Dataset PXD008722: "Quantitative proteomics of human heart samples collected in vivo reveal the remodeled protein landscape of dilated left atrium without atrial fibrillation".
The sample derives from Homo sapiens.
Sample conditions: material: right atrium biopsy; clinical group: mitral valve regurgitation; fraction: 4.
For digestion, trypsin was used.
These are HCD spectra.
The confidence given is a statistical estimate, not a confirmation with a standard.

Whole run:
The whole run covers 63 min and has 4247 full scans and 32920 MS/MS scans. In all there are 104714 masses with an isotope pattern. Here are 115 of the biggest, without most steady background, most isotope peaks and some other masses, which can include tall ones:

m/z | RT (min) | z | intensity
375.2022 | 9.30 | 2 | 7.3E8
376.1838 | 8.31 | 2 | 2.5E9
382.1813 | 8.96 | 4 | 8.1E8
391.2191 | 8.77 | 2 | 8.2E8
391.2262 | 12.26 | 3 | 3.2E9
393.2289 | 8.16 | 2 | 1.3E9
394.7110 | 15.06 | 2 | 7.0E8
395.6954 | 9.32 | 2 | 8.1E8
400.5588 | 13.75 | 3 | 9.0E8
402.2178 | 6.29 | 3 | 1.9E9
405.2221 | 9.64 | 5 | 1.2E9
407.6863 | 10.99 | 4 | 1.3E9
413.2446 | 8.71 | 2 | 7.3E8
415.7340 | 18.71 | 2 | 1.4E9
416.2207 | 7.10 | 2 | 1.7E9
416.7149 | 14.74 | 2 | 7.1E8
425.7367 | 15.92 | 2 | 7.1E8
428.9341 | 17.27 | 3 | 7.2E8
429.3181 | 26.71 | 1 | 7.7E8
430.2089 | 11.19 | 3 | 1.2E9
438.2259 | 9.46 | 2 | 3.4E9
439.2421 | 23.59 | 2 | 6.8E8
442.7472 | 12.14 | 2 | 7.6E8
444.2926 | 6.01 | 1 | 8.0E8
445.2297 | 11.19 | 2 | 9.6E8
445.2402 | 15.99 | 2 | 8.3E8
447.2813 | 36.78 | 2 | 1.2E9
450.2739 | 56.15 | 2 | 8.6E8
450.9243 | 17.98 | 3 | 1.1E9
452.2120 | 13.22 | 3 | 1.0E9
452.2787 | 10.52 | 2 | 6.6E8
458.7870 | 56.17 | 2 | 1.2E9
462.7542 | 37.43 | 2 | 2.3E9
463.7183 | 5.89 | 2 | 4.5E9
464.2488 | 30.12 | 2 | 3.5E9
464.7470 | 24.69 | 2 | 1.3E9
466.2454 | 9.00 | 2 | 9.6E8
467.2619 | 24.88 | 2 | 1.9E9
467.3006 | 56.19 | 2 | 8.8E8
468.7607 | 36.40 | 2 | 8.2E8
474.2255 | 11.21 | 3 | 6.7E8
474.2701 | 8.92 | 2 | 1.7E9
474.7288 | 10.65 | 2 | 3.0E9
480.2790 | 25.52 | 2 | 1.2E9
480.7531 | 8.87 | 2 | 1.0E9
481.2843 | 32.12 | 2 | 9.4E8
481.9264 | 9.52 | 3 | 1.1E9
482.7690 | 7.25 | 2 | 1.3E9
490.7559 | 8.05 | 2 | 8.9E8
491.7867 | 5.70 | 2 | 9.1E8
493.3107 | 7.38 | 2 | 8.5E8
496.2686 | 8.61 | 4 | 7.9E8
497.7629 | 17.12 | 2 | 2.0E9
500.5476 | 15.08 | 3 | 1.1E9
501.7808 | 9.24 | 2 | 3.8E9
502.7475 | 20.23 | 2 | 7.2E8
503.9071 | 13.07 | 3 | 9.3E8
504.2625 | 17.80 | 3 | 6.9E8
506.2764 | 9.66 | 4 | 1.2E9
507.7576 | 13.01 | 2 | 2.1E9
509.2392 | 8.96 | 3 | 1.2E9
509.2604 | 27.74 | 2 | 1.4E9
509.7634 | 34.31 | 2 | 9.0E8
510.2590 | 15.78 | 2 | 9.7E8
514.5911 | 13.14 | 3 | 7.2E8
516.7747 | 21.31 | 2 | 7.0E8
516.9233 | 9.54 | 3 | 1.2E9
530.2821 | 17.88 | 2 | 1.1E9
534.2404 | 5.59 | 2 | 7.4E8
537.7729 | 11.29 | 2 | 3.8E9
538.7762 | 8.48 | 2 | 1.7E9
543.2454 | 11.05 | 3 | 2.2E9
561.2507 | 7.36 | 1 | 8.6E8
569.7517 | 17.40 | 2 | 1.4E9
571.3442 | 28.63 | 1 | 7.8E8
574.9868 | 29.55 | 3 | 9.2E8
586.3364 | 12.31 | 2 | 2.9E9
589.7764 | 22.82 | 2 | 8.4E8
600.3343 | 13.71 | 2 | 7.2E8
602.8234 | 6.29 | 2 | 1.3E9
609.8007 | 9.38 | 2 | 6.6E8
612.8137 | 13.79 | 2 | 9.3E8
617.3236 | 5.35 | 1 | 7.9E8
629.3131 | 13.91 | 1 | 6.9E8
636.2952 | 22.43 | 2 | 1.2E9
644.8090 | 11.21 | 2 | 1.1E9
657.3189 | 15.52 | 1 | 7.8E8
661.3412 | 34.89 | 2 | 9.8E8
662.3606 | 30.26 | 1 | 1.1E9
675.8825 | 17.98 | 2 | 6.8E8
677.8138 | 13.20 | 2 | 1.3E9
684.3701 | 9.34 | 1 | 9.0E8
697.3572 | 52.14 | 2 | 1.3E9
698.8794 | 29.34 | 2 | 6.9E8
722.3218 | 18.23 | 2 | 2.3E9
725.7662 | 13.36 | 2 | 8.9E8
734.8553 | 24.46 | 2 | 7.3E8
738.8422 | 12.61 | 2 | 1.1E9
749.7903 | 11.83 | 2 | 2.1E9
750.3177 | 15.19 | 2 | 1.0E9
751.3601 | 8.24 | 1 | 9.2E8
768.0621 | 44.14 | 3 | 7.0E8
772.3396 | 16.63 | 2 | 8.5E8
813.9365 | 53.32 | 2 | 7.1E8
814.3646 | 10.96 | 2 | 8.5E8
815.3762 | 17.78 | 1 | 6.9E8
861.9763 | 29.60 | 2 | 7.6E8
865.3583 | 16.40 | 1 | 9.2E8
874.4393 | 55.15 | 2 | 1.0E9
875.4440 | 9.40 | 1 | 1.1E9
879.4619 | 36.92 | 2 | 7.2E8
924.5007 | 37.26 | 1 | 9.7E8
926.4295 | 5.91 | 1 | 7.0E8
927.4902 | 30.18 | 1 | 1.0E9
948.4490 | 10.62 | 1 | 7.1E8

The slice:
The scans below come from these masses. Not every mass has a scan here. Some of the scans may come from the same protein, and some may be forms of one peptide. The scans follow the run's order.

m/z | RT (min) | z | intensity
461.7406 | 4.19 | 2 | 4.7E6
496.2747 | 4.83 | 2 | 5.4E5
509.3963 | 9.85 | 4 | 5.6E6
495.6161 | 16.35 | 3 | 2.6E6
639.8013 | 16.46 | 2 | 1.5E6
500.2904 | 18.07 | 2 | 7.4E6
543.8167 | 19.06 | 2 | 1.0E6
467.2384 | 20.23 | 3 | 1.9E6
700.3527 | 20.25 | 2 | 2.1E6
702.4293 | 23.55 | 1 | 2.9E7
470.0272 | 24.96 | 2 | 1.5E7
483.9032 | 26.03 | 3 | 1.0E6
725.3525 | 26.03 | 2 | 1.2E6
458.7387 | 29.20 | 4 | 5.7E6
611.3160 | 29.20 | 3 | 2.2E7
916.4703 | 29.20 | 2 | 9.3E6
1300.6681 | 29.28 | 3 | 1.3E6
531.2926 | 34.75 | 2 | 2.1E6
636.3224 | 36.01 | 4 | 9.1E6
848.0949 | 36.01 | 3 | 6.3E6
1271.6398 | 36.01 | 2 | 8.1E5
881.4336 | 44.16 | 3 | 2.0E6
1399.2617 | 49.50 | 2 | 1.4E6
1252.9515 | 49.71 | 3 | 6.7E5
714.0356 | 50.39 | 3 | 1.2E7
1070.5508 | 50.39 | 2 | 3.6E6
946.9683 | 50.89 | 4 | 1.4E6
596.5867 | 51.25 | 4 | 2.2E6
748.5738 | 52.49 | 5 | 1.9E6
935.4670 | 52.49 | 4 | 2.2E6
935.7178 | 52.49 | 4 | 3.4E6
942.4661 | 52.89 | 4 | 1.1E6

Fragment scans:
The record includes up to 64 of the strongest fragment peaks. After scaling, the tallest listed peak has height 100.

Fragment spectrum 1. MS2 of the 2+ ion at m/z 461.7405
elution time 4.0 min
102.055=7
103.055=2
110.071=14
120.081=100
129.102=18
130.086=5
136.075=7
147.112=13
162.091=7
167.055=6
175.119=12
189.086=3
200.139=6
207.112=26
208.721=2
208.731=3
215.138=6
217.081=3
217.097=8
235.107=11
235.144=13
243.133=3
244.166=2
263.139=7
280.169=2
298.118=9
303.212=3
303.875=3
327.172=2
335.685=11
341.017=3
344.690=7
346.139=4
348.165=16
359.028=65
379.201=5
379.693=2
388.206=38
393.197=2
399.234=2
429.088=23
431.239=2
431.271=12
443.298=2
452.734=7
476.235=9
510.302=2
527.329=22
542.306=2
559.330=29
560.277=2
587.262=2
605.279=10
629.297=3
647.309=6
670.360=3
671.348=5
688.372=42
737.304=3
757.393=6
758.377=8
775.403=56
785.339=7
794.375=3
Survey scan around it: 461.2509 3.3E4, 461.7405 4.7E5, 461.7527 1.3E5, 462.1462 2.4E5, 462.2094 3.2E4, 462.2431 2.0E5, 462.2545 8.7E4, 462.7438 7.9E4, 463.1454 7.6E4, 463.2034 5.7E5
Best candidate: FSEQQRK [near certain, 99%]
Source protein: Latent-transforming growth factor beta-binding protein 1 (LTBP1, Q14766)
Peak identities: imm. E at 102.055, imm. F at 120.081, y_1-H2O at 129.102, y_1-NH3 at 130.086, y_1 at 147.112, int SE-CO at 189.086, a_2 at 207.112, int SE at 217.081, b_2-H2O at 217.097, b_2 at 235.107, y_4²⁺ at 280.169, y_2 at 303.212, y_5-H2O²⁺ at 335.685, y_5²⁺ at 344.690, b_3-H2O at 346.139, y_6-H2O²⁺ at 379.201, y_6-NH3²⁺ at 379.693, y_6²⁺ at 388.206, y_3 at 431.271, p-H2O²⁺ at 452.734, y_4-NH3 at 542.306, y_4 at 559.330, y_5-H2O at 670.360, y_5-NH3 at 671.348, y_5 at 688.372, y_6-H2O at 757.393, y_6-NH3 at 758.377, y_6 at 775.403

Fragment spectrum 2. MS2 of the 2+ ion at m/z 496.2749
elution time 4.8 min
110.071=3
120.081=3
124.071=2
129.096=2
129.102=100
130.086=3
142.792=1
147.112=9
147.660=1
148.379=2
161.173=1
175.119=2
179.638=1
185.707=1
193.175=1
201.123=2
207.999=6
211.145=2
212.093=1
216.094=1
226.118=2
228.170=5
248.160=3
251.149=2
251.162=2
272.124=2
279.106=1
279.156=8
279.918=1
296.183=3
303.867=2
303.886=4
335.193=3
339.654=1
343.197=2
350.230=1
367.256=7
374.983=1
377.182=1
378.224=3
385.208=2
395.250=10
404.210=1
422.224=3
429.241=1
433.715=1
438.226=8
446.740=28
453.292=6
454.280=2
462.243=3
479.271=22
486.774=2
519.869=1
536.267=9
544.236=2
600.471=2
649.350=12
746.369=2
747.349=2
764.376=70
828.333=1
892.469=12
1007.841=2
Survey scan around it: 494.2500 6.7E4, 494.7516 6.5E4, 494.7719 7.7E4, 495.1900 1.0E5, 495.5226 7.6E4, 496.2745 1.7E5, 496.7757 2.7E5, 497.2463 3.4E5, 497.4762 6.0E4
Best candidate: VKDINSSTK [near certain, 99%]
Source protein: KN motif and ankyrin repeat domain-containing protein 1 (KANK1, Q14678)
Peak identities: y_1-H2O at 129.102, y_1-NH3 at 130.086, y_1 at 147.112, b_2-NH3 at 211.145, b_2 at 228.170, y_2 at 248.160, y_3 at 335.193, b_3 at 343.197, y_4-H2O at 404.210, y_4 at 422.224, y_8-NH3²⁺ at 438.226, y_8²⁺ at 446.740, y_5 at 536.267, y_6 at 649.350, y_7-H2O at 746.369, y_7-NH3 at 747.349, y_7 at 764.376, y_8 at 892.469

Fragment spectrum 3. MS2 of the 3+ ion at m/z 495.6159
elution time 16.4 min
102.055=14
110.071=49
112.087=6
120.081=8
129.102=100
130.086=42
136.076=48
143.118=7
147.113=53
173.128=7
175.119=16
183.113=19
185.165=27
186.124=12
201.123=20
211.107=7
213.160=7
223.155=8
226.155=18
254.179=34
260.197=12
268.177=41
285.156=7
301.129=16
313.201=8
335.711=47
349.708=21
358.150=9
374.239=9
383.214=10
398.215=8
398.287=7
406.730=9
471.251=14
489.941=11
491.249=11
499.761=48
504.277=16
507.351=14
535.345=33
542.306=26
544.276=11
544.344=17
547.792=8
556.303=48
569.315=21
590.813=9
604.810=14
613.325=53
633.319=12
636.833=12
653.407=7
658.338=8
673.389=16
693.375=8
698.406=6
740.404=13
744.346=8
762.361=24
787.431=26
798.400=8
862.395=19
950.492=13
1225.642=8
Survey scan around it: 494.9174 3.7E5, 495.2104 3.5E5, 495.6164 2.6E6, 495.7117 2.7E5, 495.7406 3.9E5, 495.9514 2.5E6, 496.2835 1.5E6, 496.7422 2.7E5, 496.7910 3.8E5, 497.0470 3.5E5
Best candidate: RKLHYNEGLNIK [near certain, 99%]
Source protein: Protein phosphatase inhibitor 2 family member B (PPP1R2B, Q6NXS1) (or a close relative)
Peak identities: imm. E at 102.055, imm. H at 110.071, imm. R-NH3 at 112.087, y_1-H2O at 129.102, y_1-NH3 at 130.086, imm. Y at 136.076, y_1 at 147.113, y_2 at 260.197, b_4²⁺ at 268.177, int GLN at 285.156, int HY at 301.129, b_5²⁺ at 349.708, y_3 at 374.239, b_6-NH3²⁺ at 398.215, b_3 at 398.287, b_6²⁺ at 406.730, b_7²⁺ at 471.251, p-NH3³⁺ at 489.941, b_8-NH3²⁺ at 491.249, b_8²⁺ at 499.761, a_4 at 507.351, b_4 at 535.345, int KLHY at 542.306, y_9²⁺ at 544.276, y_5 at 544.344, b_9-NH3²⁺ at 547.792, b_9²⁺ at 556.303, b_10-NH3²⁺ at 604.810, b_10²⁺ at 613.325, y_6 at 673.389, b_5 at 698.406, y_7 at 787.431, y_8 at 950.492, b_10 at 1225.642

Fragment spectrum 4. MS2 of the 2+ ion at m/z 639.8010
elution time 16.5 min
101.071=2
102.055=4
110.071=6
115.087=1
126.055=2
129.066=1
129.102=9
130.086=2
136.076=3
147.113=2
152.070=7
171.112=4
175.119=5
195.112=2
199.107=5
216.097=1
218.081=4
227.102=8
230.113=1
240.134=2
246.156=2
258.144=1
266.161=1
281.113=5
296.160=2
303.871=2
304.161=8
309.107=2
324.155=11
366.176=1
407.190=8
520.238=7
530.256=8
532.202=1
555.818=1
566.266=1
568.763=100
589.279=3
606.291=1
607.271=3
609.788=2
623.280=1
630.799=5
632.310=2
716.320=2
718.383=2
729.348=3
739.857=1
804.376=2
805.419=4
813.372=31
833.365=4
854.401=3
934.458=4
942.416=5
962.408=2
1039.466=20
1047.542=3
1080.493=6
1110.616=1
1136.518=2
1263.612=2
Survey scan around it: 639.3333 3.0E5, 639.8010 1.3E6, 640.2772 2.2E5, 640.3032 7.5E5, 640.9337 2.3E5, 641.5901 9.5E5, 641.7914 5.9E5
Best candidate: AAPPEPGEPEER [near certain, 99%]
Source protein: Cytochrome c oxidase assembly protein COX20, mitochondrial (COX20, Q5RI15)
Peak identities: imm. E at 102.055, a_2 at 115.087, y_1 at 175.119, int PP at 195.112, int PE-CO at 199.107, int PE at 227.102, b_3 at 240.134, y_2 at 304.161, int PPE at 324.155, y_7²⁺ at 407.190, y_9²⁺ at 520.238, y_4 at 530.256, y_10²⁺ at 568.763, int PPEPGE at 607.271, p-H2O²⁺ at 630.799, y_6 at 716.320, y_7 at 813.372, y_8 at 942.416, y_9 at 1039.466, y_10 at 1136.518

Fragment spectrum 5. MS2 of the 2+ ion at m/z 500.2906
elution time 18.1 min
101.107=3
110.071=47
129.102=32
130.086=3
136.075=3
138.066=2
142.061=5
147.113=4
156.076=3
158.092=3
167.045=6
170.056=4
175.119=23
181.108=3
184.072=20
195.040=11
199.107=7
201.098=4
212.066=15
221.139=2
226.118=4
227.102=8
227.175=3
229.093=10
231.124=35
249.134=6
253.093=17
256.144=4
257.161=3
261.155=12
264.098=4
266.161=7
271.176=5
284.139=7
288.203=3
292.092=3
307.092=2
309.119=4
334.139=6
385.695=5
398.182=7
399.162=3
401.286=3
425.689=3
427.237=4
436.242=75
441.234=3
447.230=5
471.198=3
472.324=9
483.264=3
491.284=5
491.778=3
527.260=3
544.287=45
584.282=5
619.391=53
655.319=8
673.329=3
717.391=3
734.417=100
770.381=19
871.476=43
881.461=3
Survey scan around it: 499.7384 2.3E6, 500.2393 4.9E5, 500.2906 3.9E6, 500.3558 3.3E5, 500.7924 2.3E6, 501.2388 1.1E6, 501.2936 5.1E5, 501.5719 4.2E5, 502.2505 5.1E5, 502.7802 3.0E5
Best candidate: KHDFAIIR [near certain, 99%]
Source protein: 2-oxoadipate dehydrogenase complex component E1 (DHTKD1, Q96HY7)
Peak identities: a_1 at 101.107, imm. H at 110.071, y_1-NH3 at 158.092, y_1 at 175.119, int II at 227.175, b_2-NH3 at 249.134, int HD at 253.093, b_2 at 266.161, y_2-NH3 at 271.176, y_2 at 288.203, int DFA at 334.139, y_3 at 401.286, y_7-H2O²⁺ at 427.237, y_7²⁺ at 436.242, int HDFA at 471.198, y_4 at 472.324, p-H2O²⁺ at 491.284, p-NH3²⁺ at 491.778, y_5 at 619.391, y_6-NH3 at 717.391, y_6 at 734.417, y_7 at 871.476

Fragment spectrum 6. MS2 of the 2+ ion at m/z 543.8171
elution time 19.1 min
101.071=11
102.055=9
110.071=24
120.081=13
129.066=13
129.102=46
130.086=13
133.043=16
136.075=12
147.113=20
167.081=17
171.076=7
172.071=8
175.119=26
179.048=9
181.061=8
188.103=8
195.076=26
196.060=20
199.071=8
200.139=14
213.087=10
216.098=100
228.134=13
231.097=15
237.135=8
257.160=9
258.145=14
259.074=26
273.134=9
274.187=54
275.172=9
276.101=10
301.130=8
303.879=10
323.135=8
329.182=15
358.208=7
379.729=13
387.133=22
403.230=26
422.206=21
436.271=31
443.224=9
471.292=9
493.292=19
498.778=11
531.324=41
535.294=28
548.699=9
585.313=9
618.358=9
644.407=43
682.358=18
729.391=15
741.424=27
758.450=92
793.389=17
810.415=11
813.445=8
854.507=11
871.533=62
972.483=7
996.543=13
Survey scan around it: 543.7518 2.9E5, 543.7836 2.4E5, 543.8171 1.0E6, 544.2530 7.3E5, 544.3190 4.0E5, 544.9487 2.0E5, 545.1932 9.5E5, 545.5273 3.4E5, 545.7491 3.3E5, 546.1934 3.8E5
Best candidate: TNLNLKEVR [near certain, 99%]
Source protein: KN motif and ankyrin repeat domain-containing protein 1 (KANK1, Q14678)
Peak identities: imm. E at 102.055, y_1 at 175.119, a_2 at 188.103, b_2-NH3 at 199.071, int NL-CO at 200.139, b_2 at 216.098, int NL at 228.134, y_2-NH3 at 257.160, int KE at 258.145, y_2 at 274.187, b_3 at 329.182, y_6²⁺ at 379.729, y_3 at 403.230, y_7²⁺ at 436.271, b_4 at 443.224, y_8²⁺ at 493.292, y_4 at 531.324, y_5 at 644.407, y_6-NH3 at 741.424, y_6 at 758.450, b_7 at 813.445, y_7-NH3 at 854.507, y_7 at 871.533

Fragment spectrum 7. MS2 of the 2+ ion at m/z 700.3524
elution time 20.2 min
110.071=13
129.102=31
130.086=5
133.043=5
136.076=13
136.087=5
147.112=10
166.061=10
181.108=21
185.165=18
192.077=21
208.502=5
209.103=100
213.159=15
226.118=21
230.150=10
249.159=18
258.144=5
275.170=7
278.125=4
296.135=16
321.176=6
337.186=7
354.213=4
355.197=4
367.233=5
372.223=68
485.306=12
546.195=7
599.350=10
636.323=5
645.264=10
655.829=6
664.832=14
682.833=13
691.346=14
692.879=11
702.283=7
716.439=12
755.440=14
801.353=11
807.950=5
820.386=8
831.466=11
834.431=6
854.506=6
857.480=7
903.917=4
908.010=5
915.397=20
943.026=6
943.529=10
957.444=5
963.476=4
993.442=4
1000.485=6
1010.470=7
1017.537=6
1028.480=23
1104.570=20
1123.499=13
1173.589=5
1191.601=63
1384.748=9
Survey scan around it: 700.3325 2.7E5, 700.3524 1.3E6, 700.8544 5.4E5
Best candidate: AHSSM(diox)VGVNLPQK [very likely, 90%]
Source protein: Phosphoglycerate kinase 1 (PGK1, P00558)
Peak identities: imm. H at 110.071, y_1-H2O at 129.102, y_1-NH3 at 130.086, y_1 at 147.112, a_2 at 181.108, b_2 at 209.103, int PQ at 226.118, y_2-NH3 at 258.144, y_2 at 275.170, b_3-H2O at 278.125, b_3 at 296.135, y_3-H2O at 354.213, y_3-NH3 at 355.197, y_3 at 372.223, y_4 at 485.306, b_5 at 546.195, y_5 at 599.350, b_6 at 645.264, y_12-H2O²⁺ at 655.829, y_12²⁺ at 664.832, p-H2O²⁺ at 691.346, b_7 at 702.283, y_7 at 755.440, b_8 at 801.353, y_8 at 854.506, b_9 at 915.397, a_10 at 1000.485, b_10-H2O at 1010.470, y_9 at 1017.537, b_10 at 1028.480, y_10 at 1104.570, y_11-H2O at 1173.589, y_11 at 1191.601

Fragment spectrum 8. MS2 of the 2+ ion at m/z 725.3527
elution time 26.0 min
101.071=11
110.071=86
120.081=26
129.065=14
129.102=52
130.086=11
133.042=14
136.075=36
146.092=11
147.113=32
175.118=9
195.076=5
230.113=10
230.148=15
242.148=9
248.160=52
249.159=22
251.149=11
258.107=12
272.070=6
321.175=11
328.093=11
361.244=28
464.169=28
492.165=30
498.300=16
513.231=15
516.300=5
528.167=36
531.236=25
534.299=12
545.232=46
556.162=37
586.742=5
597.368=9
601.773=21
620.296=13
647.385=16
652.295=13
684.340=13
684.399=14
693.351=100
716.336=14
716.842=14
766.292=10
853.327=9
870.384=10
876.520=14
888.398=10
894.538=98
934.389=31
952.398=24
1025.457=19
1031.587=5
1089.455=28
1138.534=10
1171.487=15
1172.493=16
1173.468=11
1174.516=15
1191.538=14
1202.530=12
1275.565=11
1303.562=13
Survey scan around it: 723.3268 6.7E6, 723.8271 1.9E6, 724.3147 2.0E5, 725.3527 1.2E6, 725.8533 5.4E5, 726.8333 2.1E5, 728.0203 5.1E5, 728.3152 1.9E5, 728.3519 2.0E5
Best candidate: (pyro)-QC(cam)M(ox)HPLSVHLTK [near certain, 99%]
Source protein: Latent-transforming growth factor beta-binding protein 1 (LTBP1, Q14766)
Peak identities: imm. Q at 101.071, imm. H at 110.071, y_1-H2O at 129.102, y_1-NH3 at 130.086, imm. C(cam) at 133.042, y_1 at 147.113, y_2-H2O at 230.148, y_2 at 248.160, int HL at 251.149, b_2 at 272.070, y_3 at 361.244, b_4-CH4SO at 492.165, y_4 at 498.300, y_9²⁺ at 516.300, a_4 at 528.167, int PLSVH at 534.299, b_9²⁺ at 545.232, b_4 at 556.162, y_5 at 597.368, b_10²⁺ at 601.773, int PLSVHL at 647.385, b_11²⁺ at 652.295, y_6 at 684.399, p-CH4SO²⁺ at 693.351, p-H2O²⁺ at 716.336, p-NH3²⁺ at 716.842, b_6 at 766.292, b_7 at 853.327, y_8-H2O at 876.520, b_8-CH4SO at 888.398, y_8 at 894.538, b_8-H2O at 934.389, b_8 at 952.398, b_9-CH4SO at 1025.457, y_9 at 1031.587, b_9 at 1089.455, b_10-CH4SO at 1138.534, b_10 at 1202.530

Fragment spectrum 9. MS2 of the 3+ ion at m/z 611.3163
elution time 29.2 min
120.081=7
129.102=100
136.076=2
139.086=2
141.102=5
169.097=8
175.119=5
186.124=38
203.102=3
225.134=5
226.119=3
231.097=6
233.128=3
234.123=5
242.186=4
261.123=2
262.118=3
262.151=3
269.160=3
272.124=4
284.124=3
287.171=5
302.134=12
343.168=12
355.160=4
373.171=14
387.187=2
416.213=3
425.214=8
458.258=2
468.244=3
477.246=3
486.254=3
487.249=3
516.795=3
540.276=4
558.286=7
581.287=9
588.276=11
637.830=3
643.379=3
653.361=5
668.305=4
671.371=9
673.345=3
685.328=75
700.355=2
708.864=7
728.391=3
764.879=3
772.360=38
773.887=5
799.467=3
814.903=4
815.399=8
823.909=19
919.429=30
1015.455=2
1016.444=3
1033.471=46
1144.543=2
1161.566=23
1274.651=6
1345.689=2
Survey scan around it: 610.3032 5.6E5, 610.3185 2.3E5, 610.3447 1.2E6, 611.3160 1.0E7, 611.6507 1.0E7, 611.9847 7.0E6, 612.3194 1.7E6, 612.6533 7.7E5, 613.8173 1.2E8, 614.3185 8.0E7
Best candidate: GKTEAAIKNFSPYYSR [near certain, 99%]
Source protein: Protein Niban 1 (NIBAN1, Q9BZQ8)
Peak identities: imm. F at 120.081, imm. Y at 136.076, b_2-NH3 at 169.097, y_1 at 175.119, b_2 at 186.124, int TE-CO at 203.102, int TE at 231.097, int PY-CO at 233.128, int NF-CO at 234.123, int IK at 242.186, int PY at 261.123, int NF at 262.118, y_2 at 262.151, b_3-H2O at 269.160, int EAA at 272.124, int TEA-H2O at 284.124, b_3 at 287.171, int TEA at 302.134, y_5²⁺ at 343.168, int TEAA at 373.171, b_4 at 416.213, y_3 at 425.214, int KNFS at 477.246, b_5 at 487.249, b_6-H2O at 540.276, b_6 at 558.286, y_9²⁺ at 581.287, y_4 at 588.276, y_10²⁺ at 637.830, a_7 at 643.379, b_7-H2O at 653.361, y_5-NH3 at 668.305, b_7 at 671.371, y_11²⁺ at 673.345, y_5 at 685.328, y_12-NH3²⁺ at 700.355, y_12²⁺ at 708.864, y_13-NH3²⁺ at 764.879, y_6 at 772.360, b_8 at 799.467, y_14-H2O²⁺ at 814.903, y_14-NH3²⁺ at 815.399, y_14²⁺ at 823.909, y_7 at 919.429, y_8-H2O at 1015.455, y_8-NH3 at 1016.444, y_8 at 1033.471, y_9-NH3 at 1144.543, y_9 at 1161.566, y_10 at 1274.651, y_11 at 1345.689

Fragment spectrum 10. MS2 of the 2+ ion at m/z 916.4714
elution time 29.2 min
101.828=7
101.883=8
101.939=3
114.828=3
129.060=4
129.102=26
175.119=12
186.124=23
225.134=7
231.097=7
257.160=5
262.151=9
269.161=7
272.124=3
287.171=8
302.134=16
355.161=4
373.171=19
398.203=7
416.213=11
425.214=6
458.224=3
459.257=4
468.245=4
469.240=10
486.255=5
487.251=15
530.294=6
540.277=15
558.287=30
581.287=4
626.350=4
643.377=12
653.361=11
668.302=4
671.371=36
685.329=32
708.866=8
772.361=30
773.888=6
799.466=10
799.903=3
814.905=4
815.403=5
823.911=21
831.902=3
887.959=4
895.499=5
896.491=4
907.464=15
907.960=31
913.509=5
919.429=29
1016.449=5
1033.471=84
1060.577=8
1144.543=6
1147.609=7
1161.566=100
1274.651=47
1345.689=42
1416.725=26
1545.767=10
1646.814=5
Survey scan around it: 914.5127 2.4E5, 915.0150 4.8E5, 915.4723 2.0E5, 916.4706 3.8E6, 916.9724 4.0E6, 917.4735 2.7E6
The same neutral mass as scan 9, at another charge and at about the same time. Recurring here: that scan's y_7, y_8, y_9, y_9²⁺, y_10, y_11, y_12²⁺ and y_14²⁺.
Best candidate: GKTEAAIKNFSPYYSR [near certain, 99%]
Source protein: Protein Niban 1 (NIBAN1, Q9BZQ8)
Peak identities: y_1 at 175.119, b_2 at 186.124, int TE at 231.097, y_2 at 262.151, b_3-H2O at 269.161, int EAA at 272.124, b_3 at 287.171, int TEA at 302.134, int TEAA at 373.171, b_4-H2O at 398.203, b_4 at 416.213, y_3 at 425.214, a_5 at 459.257, b_5-H2O at 469.240, b_5 at 487.251, a_6 at 530.294, b_6-H2O at 540.277, b_6 at 558.287, y_9²⁺ at 581.287, a_7 at 643.377, b_7-H2O at 653.361, y_5-NH3 at 668.302, b_7 at 671.371, y_5 at 685.329, y_12²⁺ at 708.866, y_6 at 772.361, b_8 at 799.466, y_14-H2O²⁺ at 814.905, y_14-NH3²⁺ at 815.403, y_14²⁺ at 823.911, y_15²⁺ at 887.959, b_9-H2O at 895.499, p-H2O²⁺ at 907.464, p-NH3²⁺ at 907.960, b_9 at 913.509, y_7 at 919.429, y_8-NH3 at 1016.449, y_8 at 1033.471, b_10 at 1060.577, y_9-NH3 at 1144.543, b_11 at 1147.609, y_9 at 1161.566, y_10 at 1274.651, y_11 at 1345.689, y_12 at 1416.725, y_13 at 1545.767, y_14 at 1646.814

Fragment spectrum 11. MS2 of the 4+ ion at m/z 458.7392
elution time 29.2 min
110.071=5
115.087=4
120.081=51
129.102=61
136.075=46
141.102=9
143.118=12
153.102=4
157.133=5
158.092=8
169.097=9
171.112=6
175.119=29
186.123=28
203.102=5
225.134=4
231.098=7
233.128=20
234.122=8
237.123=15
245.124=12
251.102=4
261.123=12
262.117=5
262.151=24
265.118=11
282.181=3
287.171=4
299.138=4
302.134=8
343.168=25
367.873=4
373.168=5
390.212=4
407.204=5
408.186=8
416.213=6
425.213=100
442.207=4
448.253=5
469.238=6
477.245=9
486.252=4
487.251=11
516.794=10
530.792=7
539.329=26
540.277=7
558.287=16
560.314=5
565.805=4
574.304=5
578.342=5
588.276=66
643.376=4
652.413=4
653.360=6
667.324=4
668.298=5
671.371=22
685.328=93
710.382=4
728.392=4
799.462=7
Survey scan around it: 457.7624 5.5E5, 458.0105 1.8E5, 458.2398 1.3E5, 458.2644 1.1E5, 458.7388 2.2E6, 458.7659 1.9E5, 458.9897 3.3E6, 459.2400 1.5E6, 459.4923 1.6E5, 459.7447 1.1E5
The same neutral mass as scan 10, in a different charge state and at about the same time. Recurring here: that scan's b_5, b_6, b_7, b_8, y_1, y_2, y_3 and y_5.
Best candidate: GKTEAAIKNFSPYYSR [near certain, 99%]
Source protein: Protein Niban 1 (NIBAN1, Q9BZQ8)
Peak identities: imm. F at 120.081, imm. Y at 136.075, y_1-NH3 at 158.092, b_2-NH3 at 169.097, y_1 at 175.119, b_2 at 186.123, int TE-CO at 203.102, int TE at 231.098, int PY-CO at 233.128, int NF-CO at 234.122, y_2-NH3 at 245.124, int YS at 251.102, int PY at 261.123, int NF at 262.117, y_2 at 262.151, b_3 at 287.171, int TEA at 302.134, y_5²⁺ at 343.168, int KNF at 390.212, y_3-H2O at 407.204, y_3-NH3 at 408.186, b_4 at 416.213, y_3 at 425.213, b_9-H2O²⁺ at 448.253, b_5-H2O at 469.238, int KNFS at 477.245, b_5 at 487.251, b_10²⁺ at 530.792, b_6-H2O at 540.277, b_6 at 558.287, b_11²⁺ at 574.304, y_4 at 588.276, a_7 at 643.376, b_7-H2O at 653.360, y_5-H2O at 667.324, y_5-NH3 at 668.298, b_7 at 671.371, y_5 at 685.328, b_8 at 799.462

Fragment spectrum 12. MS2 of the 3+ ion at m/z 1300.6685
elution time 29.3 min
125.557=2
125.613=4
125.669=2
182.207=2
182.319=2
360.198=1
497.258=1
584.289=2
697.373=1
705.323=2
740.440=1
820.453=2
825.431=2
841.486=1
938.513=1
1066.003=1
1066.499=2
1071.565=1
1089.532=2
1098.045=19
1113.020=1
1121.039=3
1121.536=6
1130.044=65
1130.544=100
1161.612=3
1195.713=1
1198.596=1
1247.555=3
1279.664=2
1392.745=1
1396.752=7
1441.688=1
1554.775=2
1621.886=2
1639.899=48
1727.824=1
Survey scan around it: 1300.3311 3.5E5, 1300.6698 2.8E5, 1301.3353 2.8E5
Best candidate: no peptide assigned

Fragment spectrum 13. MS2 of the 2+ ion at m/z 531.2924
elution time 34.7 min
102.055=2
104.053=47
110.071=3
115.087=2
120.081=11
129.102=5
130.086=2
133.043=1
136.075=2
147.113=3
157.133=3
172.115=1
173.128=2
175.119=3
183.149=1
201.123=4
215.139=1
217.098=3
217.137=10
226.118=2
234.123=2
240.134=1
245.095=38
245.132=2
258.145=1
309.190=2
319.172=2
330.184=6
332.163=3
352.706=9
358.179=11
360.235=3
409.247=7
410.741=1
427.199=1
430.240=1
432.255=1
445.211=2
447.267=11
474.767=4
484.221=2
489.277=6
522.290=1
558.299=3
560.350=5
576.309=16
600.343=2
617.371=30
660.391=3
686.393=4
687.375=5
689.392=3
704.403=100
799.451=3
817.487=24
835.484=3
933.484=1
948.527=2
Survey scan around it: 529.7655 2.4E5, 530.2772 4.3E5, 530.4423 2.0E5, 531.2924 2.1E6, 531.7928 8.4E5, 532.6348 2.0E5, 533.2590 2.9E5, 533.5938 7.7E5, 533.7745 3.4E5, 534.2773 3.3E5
Best candidate: (ac)-AMISGLSGRK [near certain, 99%]
Source protein: Myosin light chain kinase, smooth muscle (MYLK, Q15746)
Peak identities: imm. M at 104.053, y_1-H2O at 129.102, y_1-NH3 at 130.086, y_1 at 147.113, int IS-CO at 173.128, int IS at 201.123, a_2 at 217.098, int MI-CO at 217.137, int ISG-H2O at 240.134, b_2 at 245.095, int MI at 245.132, int ISG at 258.145, y_6²⁺ at 309.190, a_3 at 330.184, int MIS at 332.163, y_7²⁺ at 352.706, b_3 at 358.179, y_3 at 360.235, y_8²⁺ at 409.247, b_4-H2O at 427.199, y_4-NH3 at 430.240, b_4 at 445.211, y_4 at 447.267, y_9²⁺ at 474.767, b_5-H2O at 484.221, p-H2O²⁺ at 522.290, y_5 at 560.350, y_6-NH3 at 600.343, y_6 at 617.371, y_7-H2O at 686.393, y_7-NH3 at 687.375, y_7 at 704.403, y_8 at 817.487, y_9 at 948.527

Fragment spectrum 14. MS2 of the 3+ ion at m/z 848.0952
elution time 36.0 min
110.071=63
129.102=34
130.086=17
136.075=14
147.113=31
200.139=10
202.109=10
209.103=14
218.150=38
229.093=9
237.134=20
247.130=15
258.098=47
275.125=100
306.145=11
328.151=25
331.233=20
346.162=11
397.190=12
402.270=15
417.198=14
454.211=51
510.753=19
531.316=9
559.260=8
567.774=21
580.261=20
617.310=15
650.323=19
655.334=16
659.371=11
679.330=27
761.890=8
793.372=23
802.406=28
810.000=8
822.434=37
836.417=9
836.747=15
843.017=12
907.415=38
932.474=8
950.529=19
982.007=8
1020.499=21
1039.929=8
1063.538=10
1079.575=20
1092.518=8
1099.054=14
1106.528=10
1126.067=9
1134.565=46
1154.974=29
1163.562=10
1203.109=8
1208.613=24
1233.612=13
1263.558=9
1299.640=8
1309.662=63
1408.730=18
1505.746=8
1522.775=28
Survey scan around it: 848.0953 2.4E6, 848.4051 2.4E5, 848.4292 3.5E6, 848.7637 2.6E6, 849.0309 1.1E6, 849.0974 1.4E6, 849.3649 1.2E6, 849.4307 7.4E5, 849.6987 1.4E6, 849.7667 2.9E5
Best candidate: HHAAYVNNLNVTEEKYQEALAK [near certain, 99%]
Source protein: Superoxide dismutase [Mn], mitochondrial (SOD2, P04179)
Peak identities: imm. H at 110.071, y_1-H2O at 129.102, y_1-NH3 at 130.086, imm. Y at 136.075, y_1 at 147.113, y_2-H2O at 200.139, b_4²⁺ at 209.103, y_2 at 218.150, int NN at 229.093, a_2 at 247.130, b_2 at 275.125, int AAY at 306.145, b_3-H2O at 328.151, y_3 at 331.233, b_3 at 346.162, b_7²⁺ at 397.190, y_4 at 402.270, b_4 at 417.198, b_8²⁺ at 454.211, b_9²⁺ at 510.753, y_5 at 531.316, b_10-NH3²⁺ at 559.260, b_10²⁺ at 567.774, b_5 at 580.261, b_11²⁺ at 617.310, y_11²⁺ at 655.334, y_6 at 659.371, b_6 at 679.330, y_13²⁺ at 761.890, b_7 at 793.372, y_21³⁺ at 802.406, y_7 at 822.434, b_8 at 907.415, y_16²⁺ at 932.474, y_8 at 950.529, y_17²⁺ at 982.007, b_9 at 1020.499, y_18²⁺ at 1063.538, y_9 at 1079.575, y_19²⁺ at 1099.054, b_19²⁺ at 1106.528, y_20-NH3²⁺ at 1126.067, y_21²⁺ at 1203.109, y_10 at 1208.613, b_11 at 1233.612, y_11 at 1309.662, y_12 at 1408.730, y_13-NH3 at 1505.746, y_13 at 1522.775

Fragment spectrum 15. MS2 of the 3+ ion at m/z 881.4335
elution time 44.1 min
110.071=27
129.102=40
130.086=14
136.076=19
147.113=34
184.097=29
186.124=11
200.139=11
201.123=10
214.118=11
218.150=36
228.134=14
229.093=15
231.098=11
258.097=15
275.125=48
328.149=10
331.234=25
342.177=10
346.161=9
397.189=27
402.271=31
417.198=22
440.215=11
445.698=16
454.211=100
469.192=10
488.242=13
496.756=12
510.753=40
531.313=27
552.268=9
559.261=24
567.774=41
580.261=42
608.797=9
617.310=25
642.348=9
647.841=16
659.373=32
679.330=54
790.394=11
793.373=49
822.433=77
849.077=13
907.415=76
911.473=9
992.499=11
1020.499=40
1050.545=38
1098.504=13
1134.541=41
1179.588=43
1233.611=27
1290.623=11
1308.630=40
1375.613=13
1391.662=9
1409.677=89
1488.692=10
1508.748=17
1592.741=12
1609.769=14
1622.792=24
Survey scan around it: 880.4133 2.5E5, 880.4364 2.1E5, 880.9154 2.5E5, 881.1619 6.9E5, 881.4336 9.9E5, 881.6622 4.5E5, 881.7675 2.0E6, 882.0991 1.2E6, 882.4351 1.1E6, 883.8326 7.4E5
Relative to scan 14, this peptide measures about 100.01 Da heavier. The peaks in common include that scan's b_11²⁺, y_1, y_2, y_3, y_4, y_5, y_6 and y_7. Shifted by that mass: scan 14's y_8 to 1050.545, y_9 to 1179.588, y_10 to 1308.630, y_11 to 1409.677, y_12 to 1508.748.
Best candidate: HHAAYVNNLNVTEEK(succ)YQEALAK [very likely, 90%]
Source protein: Superoxide dismutase [Mn], mitochondrial (SOD2, P04179)
Peak identities: imm. H at 110.071, y_1-H2O at 129.102, y_1-NH3 at 130.086, imm. Y at 136.076, y_1 at 147.113, int VN-CO at 186.124, y_2-H2O at 200.139, y_2-NH3 at 201.123, int VN at 214.118, y_2 at 218.150, int NL at 228.134, int NN at 229.093, int TE at 231.098, b_2 at 275.125, b_3-H2O at 328.149, y_3 at 331.234, int NNL at 342.177, b_3 at 346.161, b_7²⁺ at 397.189, y_4 at 402.271, b_4 at 417.198, b_8-NH3²⁺ at 445.698, b_8²⁺ at 454.211, b_9²⁺ at 510.753, y_5 at 531.313, a_5 at 552.268, b_10-NH3²⁺ at 559.261, b_10²⁺ at 567.774, b_5 at 580.261, b_11-NH3²⁺ at 608.797, b_11²⁺ at 617.310, y_6-NH3 at 642.348, y_6 at 659.373, b_6 at 679.330, b_7 at 793.373, y_7 at 822.433, b_8 at 907.415, a_9 at 992.499, b_9 at 1020.499, y_8 at 1050.545, b_10 at 1134.541, y_9 at 1179.588, b_11 at 1233.611, y_10-H2O at 1290.623, y_10 at 1308.630, y_11-H2O at 1391.662, y_11 at 1409.677, y_12 at 1508.748, b_14 at 1592.741, y_13 at 1622.792

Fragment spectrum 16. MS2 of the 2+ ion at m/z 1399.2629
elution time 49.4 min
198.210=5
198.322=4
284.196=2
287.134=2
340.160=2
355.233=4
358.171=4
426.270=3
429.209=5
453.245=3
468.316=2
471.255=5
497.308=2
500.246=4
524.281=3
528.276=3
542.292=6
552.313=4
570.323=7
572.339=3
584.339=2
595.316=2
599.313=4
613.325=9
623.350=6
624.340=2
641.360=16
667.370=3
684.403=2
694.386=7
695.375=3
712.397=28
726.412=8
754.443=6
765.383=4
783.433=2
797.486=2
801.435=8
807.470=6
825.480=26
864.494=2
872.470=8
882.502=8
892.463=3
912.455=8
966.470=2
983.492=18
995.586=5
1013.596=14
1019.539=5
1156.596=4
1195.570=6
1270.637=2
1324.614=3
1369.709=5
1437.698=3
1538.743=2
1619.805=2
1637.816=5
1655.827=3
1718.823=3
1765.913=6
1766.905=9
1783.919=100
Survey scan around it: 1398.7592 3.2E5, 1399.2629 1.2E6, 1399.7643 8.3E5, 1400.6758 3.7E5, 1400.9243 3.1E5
Best candidate: QASLAADFSITQFKHLGRLLMVHGR with an M+1 precursor [very likely, 85%]
Peak identities: b_3 at 287.134, b_5-H2O at 453.245, b_5 at 471.255, b_6-H2O at 524.281, b_6 at 542.292, y_5 at 599.313, y_6-NH3 at 695.375, y_6 at 712.397, y_7 at 825.480, b_21-NH3²⁺ at 1156.596

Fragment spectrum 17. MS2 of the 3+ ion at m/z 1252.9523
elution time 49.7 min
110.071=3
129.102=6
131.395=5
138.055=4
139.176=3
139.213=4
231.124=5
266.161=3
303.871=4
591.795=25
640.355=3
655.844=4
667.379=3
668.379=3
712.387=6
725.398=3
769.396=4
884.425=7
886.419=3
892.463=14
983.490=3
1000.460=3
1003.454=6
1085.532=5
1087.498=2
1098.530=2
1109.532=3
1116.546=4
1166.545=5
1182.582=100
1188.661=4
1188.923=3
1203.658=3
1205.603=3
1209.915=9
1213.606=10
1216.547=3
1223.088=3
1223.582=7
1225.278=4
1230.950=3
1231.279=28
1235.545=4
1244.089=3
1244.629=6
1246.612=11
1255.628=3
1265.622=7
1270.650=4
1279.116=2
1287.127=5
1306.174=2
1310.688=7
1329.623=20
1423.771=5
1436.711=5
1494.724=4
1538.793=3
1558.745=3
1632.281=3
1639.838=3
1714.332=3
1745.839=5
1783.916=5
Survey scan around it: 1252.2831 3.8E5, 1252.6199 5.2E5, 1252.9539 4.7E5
Best candidate: KHNLFEDNM(ox)ALPSESVSSLTDLKPPTGSNQASPAR with an M+2 precursor [very likely, 90%]
Source protein: Protein Niban 1 (NIBAN1, Q9BZQ8)
Peak identities: imm. H at 110.071, b_2 at 266.161, y_12²⁺ at 591.795, b_5 at 640.355, y_13²⁺ at 655.844, y_14²⁺ at 712.387, b_6 at 769.396, b_7 at 884.425, y_11 at 1085.532, b_21²⁺ at 1166.545, y_12 at 1182.582, y_24²⁺ at 1213.606, b_10 at 1216.547, b_22²⁺ at 1223.088, b_22²⁺ iso1 at 1223.582, p-CH4SO³⁺ at 1230.950, p-CH4SO³⁺ iso1 at 1231.279, p-NH3³⁺ at 1246.612, b_11-CH4SO at 1265.622, b_23²⁺ at 1287.127, y_13 at 1310.688, b_11 at 1329.623, y_14 at 1423.771, y_15 at 1538.793, y_16 at 1639.838

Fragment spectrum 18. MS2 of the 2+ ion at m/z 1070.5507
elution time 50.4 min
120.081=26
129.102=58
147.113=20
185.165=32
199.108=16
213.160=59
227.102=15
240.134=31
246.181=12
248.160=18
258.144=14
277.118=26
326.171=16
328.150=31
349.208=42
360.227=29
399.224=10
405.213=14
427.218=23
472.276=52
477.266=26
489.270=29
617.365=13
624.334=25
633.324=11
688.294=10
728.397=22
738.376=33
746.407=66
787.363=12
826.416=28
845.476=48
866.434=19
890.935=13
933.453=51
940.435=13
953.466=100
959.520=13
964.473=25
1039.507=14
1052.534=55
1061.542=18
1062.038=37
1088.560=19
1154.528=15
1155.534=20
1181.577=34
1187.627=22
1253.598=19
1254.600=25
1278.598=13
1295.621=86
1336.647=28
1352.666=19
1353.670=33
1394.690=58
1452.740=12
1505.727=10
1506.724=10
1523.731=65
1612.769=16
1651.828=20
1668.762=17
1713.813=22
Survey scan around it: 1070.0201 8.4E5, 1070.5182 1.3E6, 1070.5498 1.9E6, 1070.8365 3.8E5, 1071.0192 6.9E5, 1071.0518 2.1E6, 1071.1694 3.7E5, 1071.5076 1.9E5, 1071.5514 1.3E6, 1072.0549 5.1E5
Best candidate: VLFEKEVNEVSQNFQTTK [near certain, 99%]
Source protein: Protein Niban 1 (NIBAN1, Q9BZQ8)
Peak identities: imm. F at 120.081, y_1-H2O at 129.102, y_1 at 147.113, a_2 at 185.165, b_2 at 213.160, int EK-H2O at 240.134, y_2 at 248.160, int EK at 258.144, int FE at 277.118, y_3 at 349.208, b_3 at 360.227, int FEK at 405.213, y_4 at 477.266, b_4 at 489.270, b_5 at 617.365, y_5 at 624.334, b_6-H2O at 728.397, y_6 at 738.376, b_6 at 746.407, y_14²⁺ at 826.416, b_7 at 845.476, y_7 at 866.434, y_15²⁺ at 890.935, y_8 at 953.466, b_8 at 959.520, y_16²⁺ at 964.473, y_9 at 1052.534, p-H2O²⁺ at 1061.542, p-NH3²⁺ at 1062.038, b_9 at 1088.560, y_10 at 1181.577, b_10 at 1187.627, y_11-NH3 at 1278.598, y_11 at 1295.621, y_12 at 1394.690, y_13-H2O at 1505.727, y_13-H2O iso1 at 1506.724, y_13 at 1523.731, y_14 at 1651.828
Likely co-fragmented peptide: TPEVTC(cam)VVVDVSHEDPEVK (2+), giving b_2 at 199.108, y_2 at 246.181, b_3 at 328.150, b_4 at 427.218, y_4 at 472.276, b_6 at 688.294, b_7 at 787.363, y_8 at 940.435, y_9 at 1039.507, y_10 at 1154.528, y_11 at 1253.598, y_12 at 1352.666

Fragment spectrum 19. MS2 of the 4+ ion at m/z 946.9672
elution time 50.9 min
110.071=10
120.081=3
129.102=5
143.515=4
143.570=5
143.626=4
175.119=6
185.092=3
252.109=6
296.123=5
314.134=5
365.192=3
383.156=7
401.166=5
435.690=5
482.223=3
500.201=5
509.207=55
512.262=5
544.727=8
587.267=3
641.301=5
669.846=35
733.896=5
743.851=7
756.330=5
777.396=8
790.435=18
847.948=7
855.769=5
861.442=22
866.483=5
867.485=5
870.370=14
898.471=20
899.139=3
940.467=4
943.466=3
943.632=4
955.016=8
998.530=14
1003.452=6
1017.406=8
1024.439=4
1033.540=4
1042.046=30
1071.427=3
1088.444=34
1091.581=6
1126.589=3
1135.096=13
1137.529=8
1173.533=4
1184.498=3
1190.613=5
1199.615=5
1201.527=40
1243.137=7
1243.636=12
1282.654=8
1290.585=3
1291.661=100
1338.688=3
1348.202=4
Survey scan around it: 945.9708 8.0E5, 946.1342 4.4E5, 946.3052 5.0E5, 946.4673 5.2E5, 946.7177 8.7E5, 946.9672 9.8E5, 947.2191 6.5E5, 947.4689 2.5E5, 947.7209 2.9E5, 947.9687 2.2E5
Best candidate: HNLFEDNM(ox)ALPSESVSSLTDLKPPTGSNQASPARR with an M+2 precursor [near certain, 99%]
Source protein: Protein Niban 1 (NIBAN1, Q9BZQ8)
Peak identities: imm. H at 110.071, imm. F at 120.081, y_1 at 175.119, int PS at 185.092, b_2 at 252.109, int PSE-H2O at 296.123, int PSE at 314.134, b_3 at 365.192, int PSES at 401.166, b_7²⁺ at 435.690, b_8-H2O²⁺ at 500.201, b_8²⁺ at 509.207, b_4 at 512.262, b_9²⁺ at 544.727, int PSESVS at 587.267, b_5 at 641.301, y_13²⁺ at 669.846, y_14²⁺ at 733.896, b_6 at 756.330, y_15²⁺ at 790.435, y_16²⁺ at 847.948, y_25³⁺ at 861.442, b_7 at 870.370, y_17²⁺ at 898.471, y_26³⁺ at 899.139, y_18²⁺ at 955.016, y_19²⁺ at 998.530, b_8 at 1017.406, y_20-NH3²⁺ at 1033.540, y_20²⁺ at 1042.046, b_9-NH3 at 1071.427, b_9 at 1088.444, y_21²⁺ at 1091.581, y_22²⁺ at 1135.096, b_10-CH4SO at 1137.529, a_10 at 1173.533, b_10-NH3 at 1184.498, y_23-H2O²⁺ at 1190.613, y_23²⁺ at 1199.615, b_10 at 1201.527, y_24²⁺ at 1243.137, y_24²⁺ iso1 at 1243.636, y_25-H2O²⁺ at 1282.654, y_25²⁺ at 1291.661, y_13 at 1338.688, y_26²⁺ at 1348.202

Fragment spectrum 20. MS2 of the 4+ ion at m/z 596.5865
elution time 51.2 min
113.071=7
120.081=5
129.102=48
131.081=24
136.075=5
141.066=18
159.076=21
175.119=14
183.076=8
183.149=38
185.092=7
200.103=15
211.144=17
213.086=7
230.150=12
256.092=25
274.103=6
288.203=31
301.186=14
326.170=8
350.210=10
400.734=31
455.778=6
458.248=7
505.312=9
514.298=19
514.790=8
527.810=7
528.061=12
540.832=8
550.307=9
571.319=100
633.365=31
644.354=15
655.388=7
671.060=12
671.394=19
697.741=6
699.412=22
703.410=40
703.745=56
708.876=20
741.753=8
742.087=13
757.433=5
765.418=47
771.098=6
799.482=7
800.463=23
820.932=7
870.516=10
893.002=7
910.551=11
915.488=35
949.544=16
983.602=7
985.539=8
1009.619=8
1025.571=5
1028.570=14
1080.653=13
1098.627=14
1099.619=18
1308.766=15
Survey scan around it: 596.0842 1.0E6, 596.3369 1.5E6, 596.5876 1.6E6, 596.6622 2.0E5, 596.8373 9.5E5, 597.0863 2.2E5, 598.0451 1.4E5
Best candidate: unassigned

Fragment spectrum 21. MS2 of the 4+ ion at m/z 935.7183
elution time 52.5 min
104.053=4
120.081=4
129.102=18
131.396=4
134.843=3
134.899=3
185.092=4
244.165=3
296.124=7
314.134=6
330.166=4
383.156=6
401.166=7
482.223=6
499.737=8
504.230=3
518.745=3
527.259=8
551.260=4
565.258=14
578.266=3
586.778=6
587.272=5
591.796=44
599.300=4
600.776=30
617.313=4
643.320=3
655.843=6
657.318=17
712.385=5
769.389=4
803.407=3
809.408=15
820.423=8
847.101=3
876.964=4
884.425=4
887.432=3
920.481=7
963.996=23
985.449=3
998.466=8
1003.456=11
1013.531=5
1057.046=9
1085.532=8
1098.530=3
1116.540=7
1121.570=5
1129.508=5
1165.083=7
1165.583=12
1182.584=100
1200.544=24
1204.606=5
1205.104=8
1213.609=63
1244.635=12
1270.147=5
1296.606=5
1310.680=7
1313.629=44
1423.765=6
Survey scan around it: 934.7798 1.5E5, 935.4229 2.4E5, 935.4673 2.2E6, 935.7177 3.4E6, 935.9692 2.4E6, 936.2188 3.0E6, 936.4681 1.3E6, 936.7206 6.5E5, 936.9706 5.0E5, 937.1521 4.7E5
Best candidate: KHNLFEDNMALPSESVSSLTDLKPPTGSNQASPAR with an M+1 precursor [near certain, 99%]
Source protein: Protein Niban 1 (NIBAN1, Q9BZQ8)
Peak identities: imm. M at 104.053, imm. F at 120.081, int PS at 185.092, int PSE-H2O at 296.124, int PSE at 314.134, int LTD at 330.166, int PSES at 401.166, b_8²⁺ at 499.737, b_9²⁺ at 565.258, y_12²⁺ at 591.796, b_10²⁺ at 600.776, y_13²⁺ at 655.843, b_11²⁺ at 657.318, y_14²⁺ at 712.385, y_24³⁺ at 809.408, y_16²⁺ at 820.423, y_25³⁺ at 847.101, y_17²⁺ at 876.964, b_7 at 884.425, y_9 at 887.432, y_18²⁺ at 920.481, y_19²⁺ at 963.996, b_18-NH3²⁺ at 985.449, b_8 at 998.466, y_20²⁺ at 1013.531, y_21²⁺ at 1057.046, y_11 at 1085.532, y_22²⁺ at 1121.570, b_9 at 1129.508, y_23²⁺ at 1165.083, y_23²⁺ iso1 at 1165.583, y_12 at 1182.584, b_10 at 1200.544, y_24-H2O²⁺ at 1204.606, y_24-NH3²⁺ at 1205.104, y_24²⁺ at 1213.609, y_25²⁺ at 1270.147, b_11-NH3 at 1296.606, y_13 at 1310.680, b_11 at 1313.629, y_14 at 1423.765

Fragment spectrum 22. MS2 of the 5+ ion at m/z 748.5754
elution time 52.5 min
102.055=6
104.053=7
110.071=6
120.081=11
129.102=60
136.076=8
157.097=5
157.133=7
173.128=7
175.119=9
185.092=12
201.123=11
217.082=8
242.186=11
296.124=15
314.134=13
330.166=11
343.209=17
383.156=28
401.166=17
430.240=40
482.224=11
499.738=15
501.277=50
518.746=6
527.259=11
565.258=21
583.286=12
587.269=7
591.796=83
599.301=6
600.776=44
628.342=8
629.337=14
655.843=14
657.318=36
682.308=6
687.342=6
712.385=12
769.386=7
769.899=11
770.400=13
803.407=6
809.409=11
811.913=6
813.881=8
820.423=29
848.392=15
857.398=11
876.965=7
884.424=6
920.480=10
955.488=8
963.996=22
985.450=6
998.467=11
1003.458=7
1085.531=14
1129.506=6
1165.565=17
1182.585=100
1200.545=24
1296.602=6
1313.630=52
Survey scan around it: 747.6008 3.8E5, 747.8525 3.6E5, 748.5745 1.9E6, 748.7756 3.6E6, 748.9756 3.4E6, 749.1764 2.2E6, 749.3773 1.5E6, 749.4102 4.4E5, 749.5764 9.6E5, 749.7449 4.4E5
Best candidate: KHNLFEDNMALPSESVSSLTDLKPPTGSNQASPAR [near certain, 99%]
Source protein: Protein Niban 1 (NIBAN1, Q9BZQ8)
Peak identities: imm. E at 102.055, imm. M at 104.053, imm. H at 110.071, imm. F at 120.081, int PS-CO at 157.097, int SL-CO at 173.128, y_1 at 175.119, int PS at 185.092, int SL at 201.123, int SE at 217.082, int LK at 242.186, int PSE-H2O at 296.124, int PSE at 314.134, int LTD at 330.166, y_3 at 343.209, int PSES at 401.166, y_4 at 430.240, b_8²⁺ at 499.738, y_5 at 501.277, b_9²⁺ at 565.258, y_12-NH3²⁺ at 583.286, int PSESVS at 587.269, y_12²⁺ at 591.796, b_10²⁺ at 600.776, y_6 at 629.337, y_13²⁺ at 655.843, b_11²⁺ at 657.318, y_14²⁺ at 712.385, y_15²⁺ at 769.899, y_15²⁺ iso1 at 770.400, y_24³⁺ at 809.409, y_16-NH3²⁺ at 811.913, b_14²⁺ at 813.881, y_16²⁺ at 820.423, b_15-H2O²⁺ at 848.392, b_15²⁺ at 857.398, y_17²⁺ at 876.965, b_7 at 884.424, y_18²⁺ at 920.480, y_19-NH3²⁺ at 955.488, y_19²⁺ at 963.996, b_18-NH3²⁺ at 985.450, b_8 at 998.467, y_11 at 1085.531, b_9 at 1129.506, y_12-NH3 at 1165.565, y_12 at 1182.585, b_10 at 1200.545, b_11-NH3 at 1296.602, b_11 at 1313.630

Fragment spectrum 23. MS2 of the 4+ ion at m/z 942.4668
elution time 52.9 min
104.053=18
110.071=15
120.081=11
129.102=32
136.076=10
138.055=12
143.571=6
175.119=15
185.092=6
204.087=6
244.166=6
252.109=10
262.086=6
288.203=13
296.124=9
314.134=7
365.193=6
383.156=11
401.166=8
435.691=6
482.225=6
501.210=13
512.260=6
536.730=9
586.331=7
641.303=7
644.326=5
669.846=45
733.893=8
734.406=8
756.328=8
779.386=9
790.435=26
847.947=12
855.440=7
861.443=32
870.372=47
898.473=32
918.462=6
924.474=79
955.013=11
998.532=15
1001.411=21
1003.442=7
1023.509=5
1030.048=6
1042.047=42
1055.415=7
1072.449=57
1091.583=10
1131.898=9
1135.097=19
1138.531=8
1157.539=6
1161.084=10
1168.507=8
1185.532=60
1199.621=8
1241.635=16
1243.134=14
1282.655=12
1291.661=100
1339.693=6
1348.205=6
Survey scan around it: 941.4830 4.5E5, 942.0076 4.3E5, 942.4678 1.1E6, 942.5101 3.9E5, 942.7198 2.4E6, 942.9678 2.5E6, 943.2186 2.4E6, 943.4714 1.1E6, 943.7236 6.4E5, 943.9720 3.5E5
Best candidate: HNLFEDNMALPSESVSSLTDLKPPTGSNQASPARR [near certain, 99%]
Source protein: Protein Niban 1 (NIBAN1, Q9BZQ8)
Peak identities: imm. M at 104.053, imm. H at 110.071, imm. F at 120.081, y_1 at 175.119, int PS at 185.092, b_2 at 252.109, int PSE-H2O at 296.124, int PSE at 314.134, b_3 at 365.193, int PSES at 401.166, b_7²⁺ at 435.691, b_8²⁺ at 501.210, b_4 at 512.260, b_9²⁺ at 536.730, b_5 at 641.303, y_13²⁺ at 669.846, y_14²⁺ at 733.893, b_6 at 756.328, y_15²⁺ at 790.435, y_16²⁺ at 847.947, y_25³⁺ at 861.443, b_7 at 870.372, y_17²⁺ at 898.473, y_18²⁺ at 955.013, y_19²⁺ at 998.532, b_8 at 1001.411, y_20²⁺ at 1042.047, b_9-NH3 at 1055.415, b_9 at 1072.449, y_21²⁺ at 1091.583, y_22²⁺ at 1135.097, a_10 at 1157.539, b_10-NH3 at 1168.507, b_10 at 1185.532, y_23²⁺ at 1199.621, y_12 at 1241.635, y_24²⁺ at 1243.134, y_25-H2O²⁺ at 1282.655, y_25²⁺ at 1291.661, y_26-NH3²⁺ at 1339.693, y_26²⁺ at 1348.205

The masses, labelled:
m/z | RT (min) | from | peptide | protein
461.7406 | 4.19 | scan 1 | FSEQQRK | LTBP1
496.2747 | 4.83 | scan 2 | VKDINSSTK | KANK1
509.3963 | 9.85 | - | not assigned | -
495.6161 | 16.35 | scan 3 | RKLHYNEGLNIK | PPP1R2B (or a close relative)
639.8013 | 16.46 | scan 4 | AAPPEPGEPEER | COX20
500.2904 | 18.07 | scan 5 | KHDFAIIR | DHTKD1
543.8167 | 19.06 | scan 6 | TNLNLKEVR | KANK1
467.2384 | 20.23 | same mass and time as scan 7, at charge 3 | AHSSM(diox)VGVNLPQK | PGK1
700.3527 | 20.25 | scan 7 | AHSSM(diox)VGVNLPQK | PGK1
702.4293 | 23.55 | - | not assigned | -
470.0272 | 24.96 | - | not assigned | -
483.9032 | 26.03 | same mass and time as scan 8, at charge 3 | (pyro)-QC(cam)M(ox)HPLSVHLTK | LTBP1
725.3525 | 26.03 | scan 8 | (pyro)-QC(cam)M(ox)HPLSVHLTK | LTBP1
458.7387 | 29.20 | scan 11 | GKTEAAIKNFSPYYSR | NIBAN1
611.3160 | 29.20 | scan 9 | GKTEAAIKNFSPYYSR | NIBAN1
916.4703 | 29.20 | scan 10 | GKTEAAIKNFSPYYSR | NIBAN1
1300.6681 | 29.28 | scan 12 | not assigned | -
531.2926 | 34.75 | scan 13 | (ac)-AMISGLSGRK | MYLK
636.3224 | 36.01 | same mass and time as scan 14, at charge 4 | HHAAYVNNLNVTEEKYQEALAK | SOD2
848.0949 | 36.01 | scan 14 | HHAAYVNNLNVTEEKYQEALAK | SOD2
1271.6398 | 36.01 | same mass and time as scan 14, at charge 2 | HHAAYVNNLNVTEEKYQEALAK | SOD2
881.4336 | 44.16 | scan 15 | HHAAYVNNLNVTEEK(succ)YQEALAK | SOD2
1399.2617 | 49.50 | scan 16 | QASLAADFSITQFKHLGRLLMVHGR with an M+1 precursor | -
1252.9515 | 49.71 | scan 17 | KHNLFEDNM(ox)ALPSESVSSLTDLKPPTGSNQASPAR with an M+2 precursor | NIBAN1
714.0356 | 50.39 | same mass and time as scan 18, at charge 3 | VLFEKEVNEVSQNFQTTK | NIBAN1
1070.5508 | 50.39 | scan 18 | VLFEKEVNEVSQNFQTTK | NIBAN1
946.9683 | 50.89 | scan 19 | HNLFEDNM(ox)ALPSESVSSLTDLKPPTGSNQASPARR with an M+2 precursor | NIBAN1
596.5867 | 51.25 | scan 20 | not assigned | -
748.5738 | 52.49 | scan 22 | KHNLFEDNMALPSESVSSLTDLKPPTGSNQASPAR | NIBAN1
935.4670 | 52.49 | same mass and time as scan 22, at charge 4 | KHNLFEDNMALPSESVSSLTDLKPPTGSNQASPAR | NIBAN1
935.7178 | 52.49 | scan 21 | KHNLFEDNMALPSESVSSLTDLKPPTGSNQASPAR with an M+1 precursor | NIBAN1
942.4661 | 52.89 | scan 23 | HNLFEDNMALPSESVSSLTDLKPPTGSNQASPARR | NIBAN1

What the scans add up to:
- Scans 1 and 8: 2 peptides of Latent-transforming growth factor beta-binding protein 1 (LTBP1, Q14766). These scans cover residues 688-699 and 906-912 of its 1721 residues.
- Scans 2 and 6: 2 peptides of KN motif and ankyrin repeat domain-containing protein 1 (KANK1, Q14678). These scans cover residues 618-626 and 724-732 of its 1352 residues.
- Scans 9, 10, 11, 17, 18, 19, 21, 22 and 23: 4 peptides of Protein Niban 1 (NIBAN1, Q9BZQ8). These scans cover residues 19-34, 367-384 and 565-600 of its 928 residues.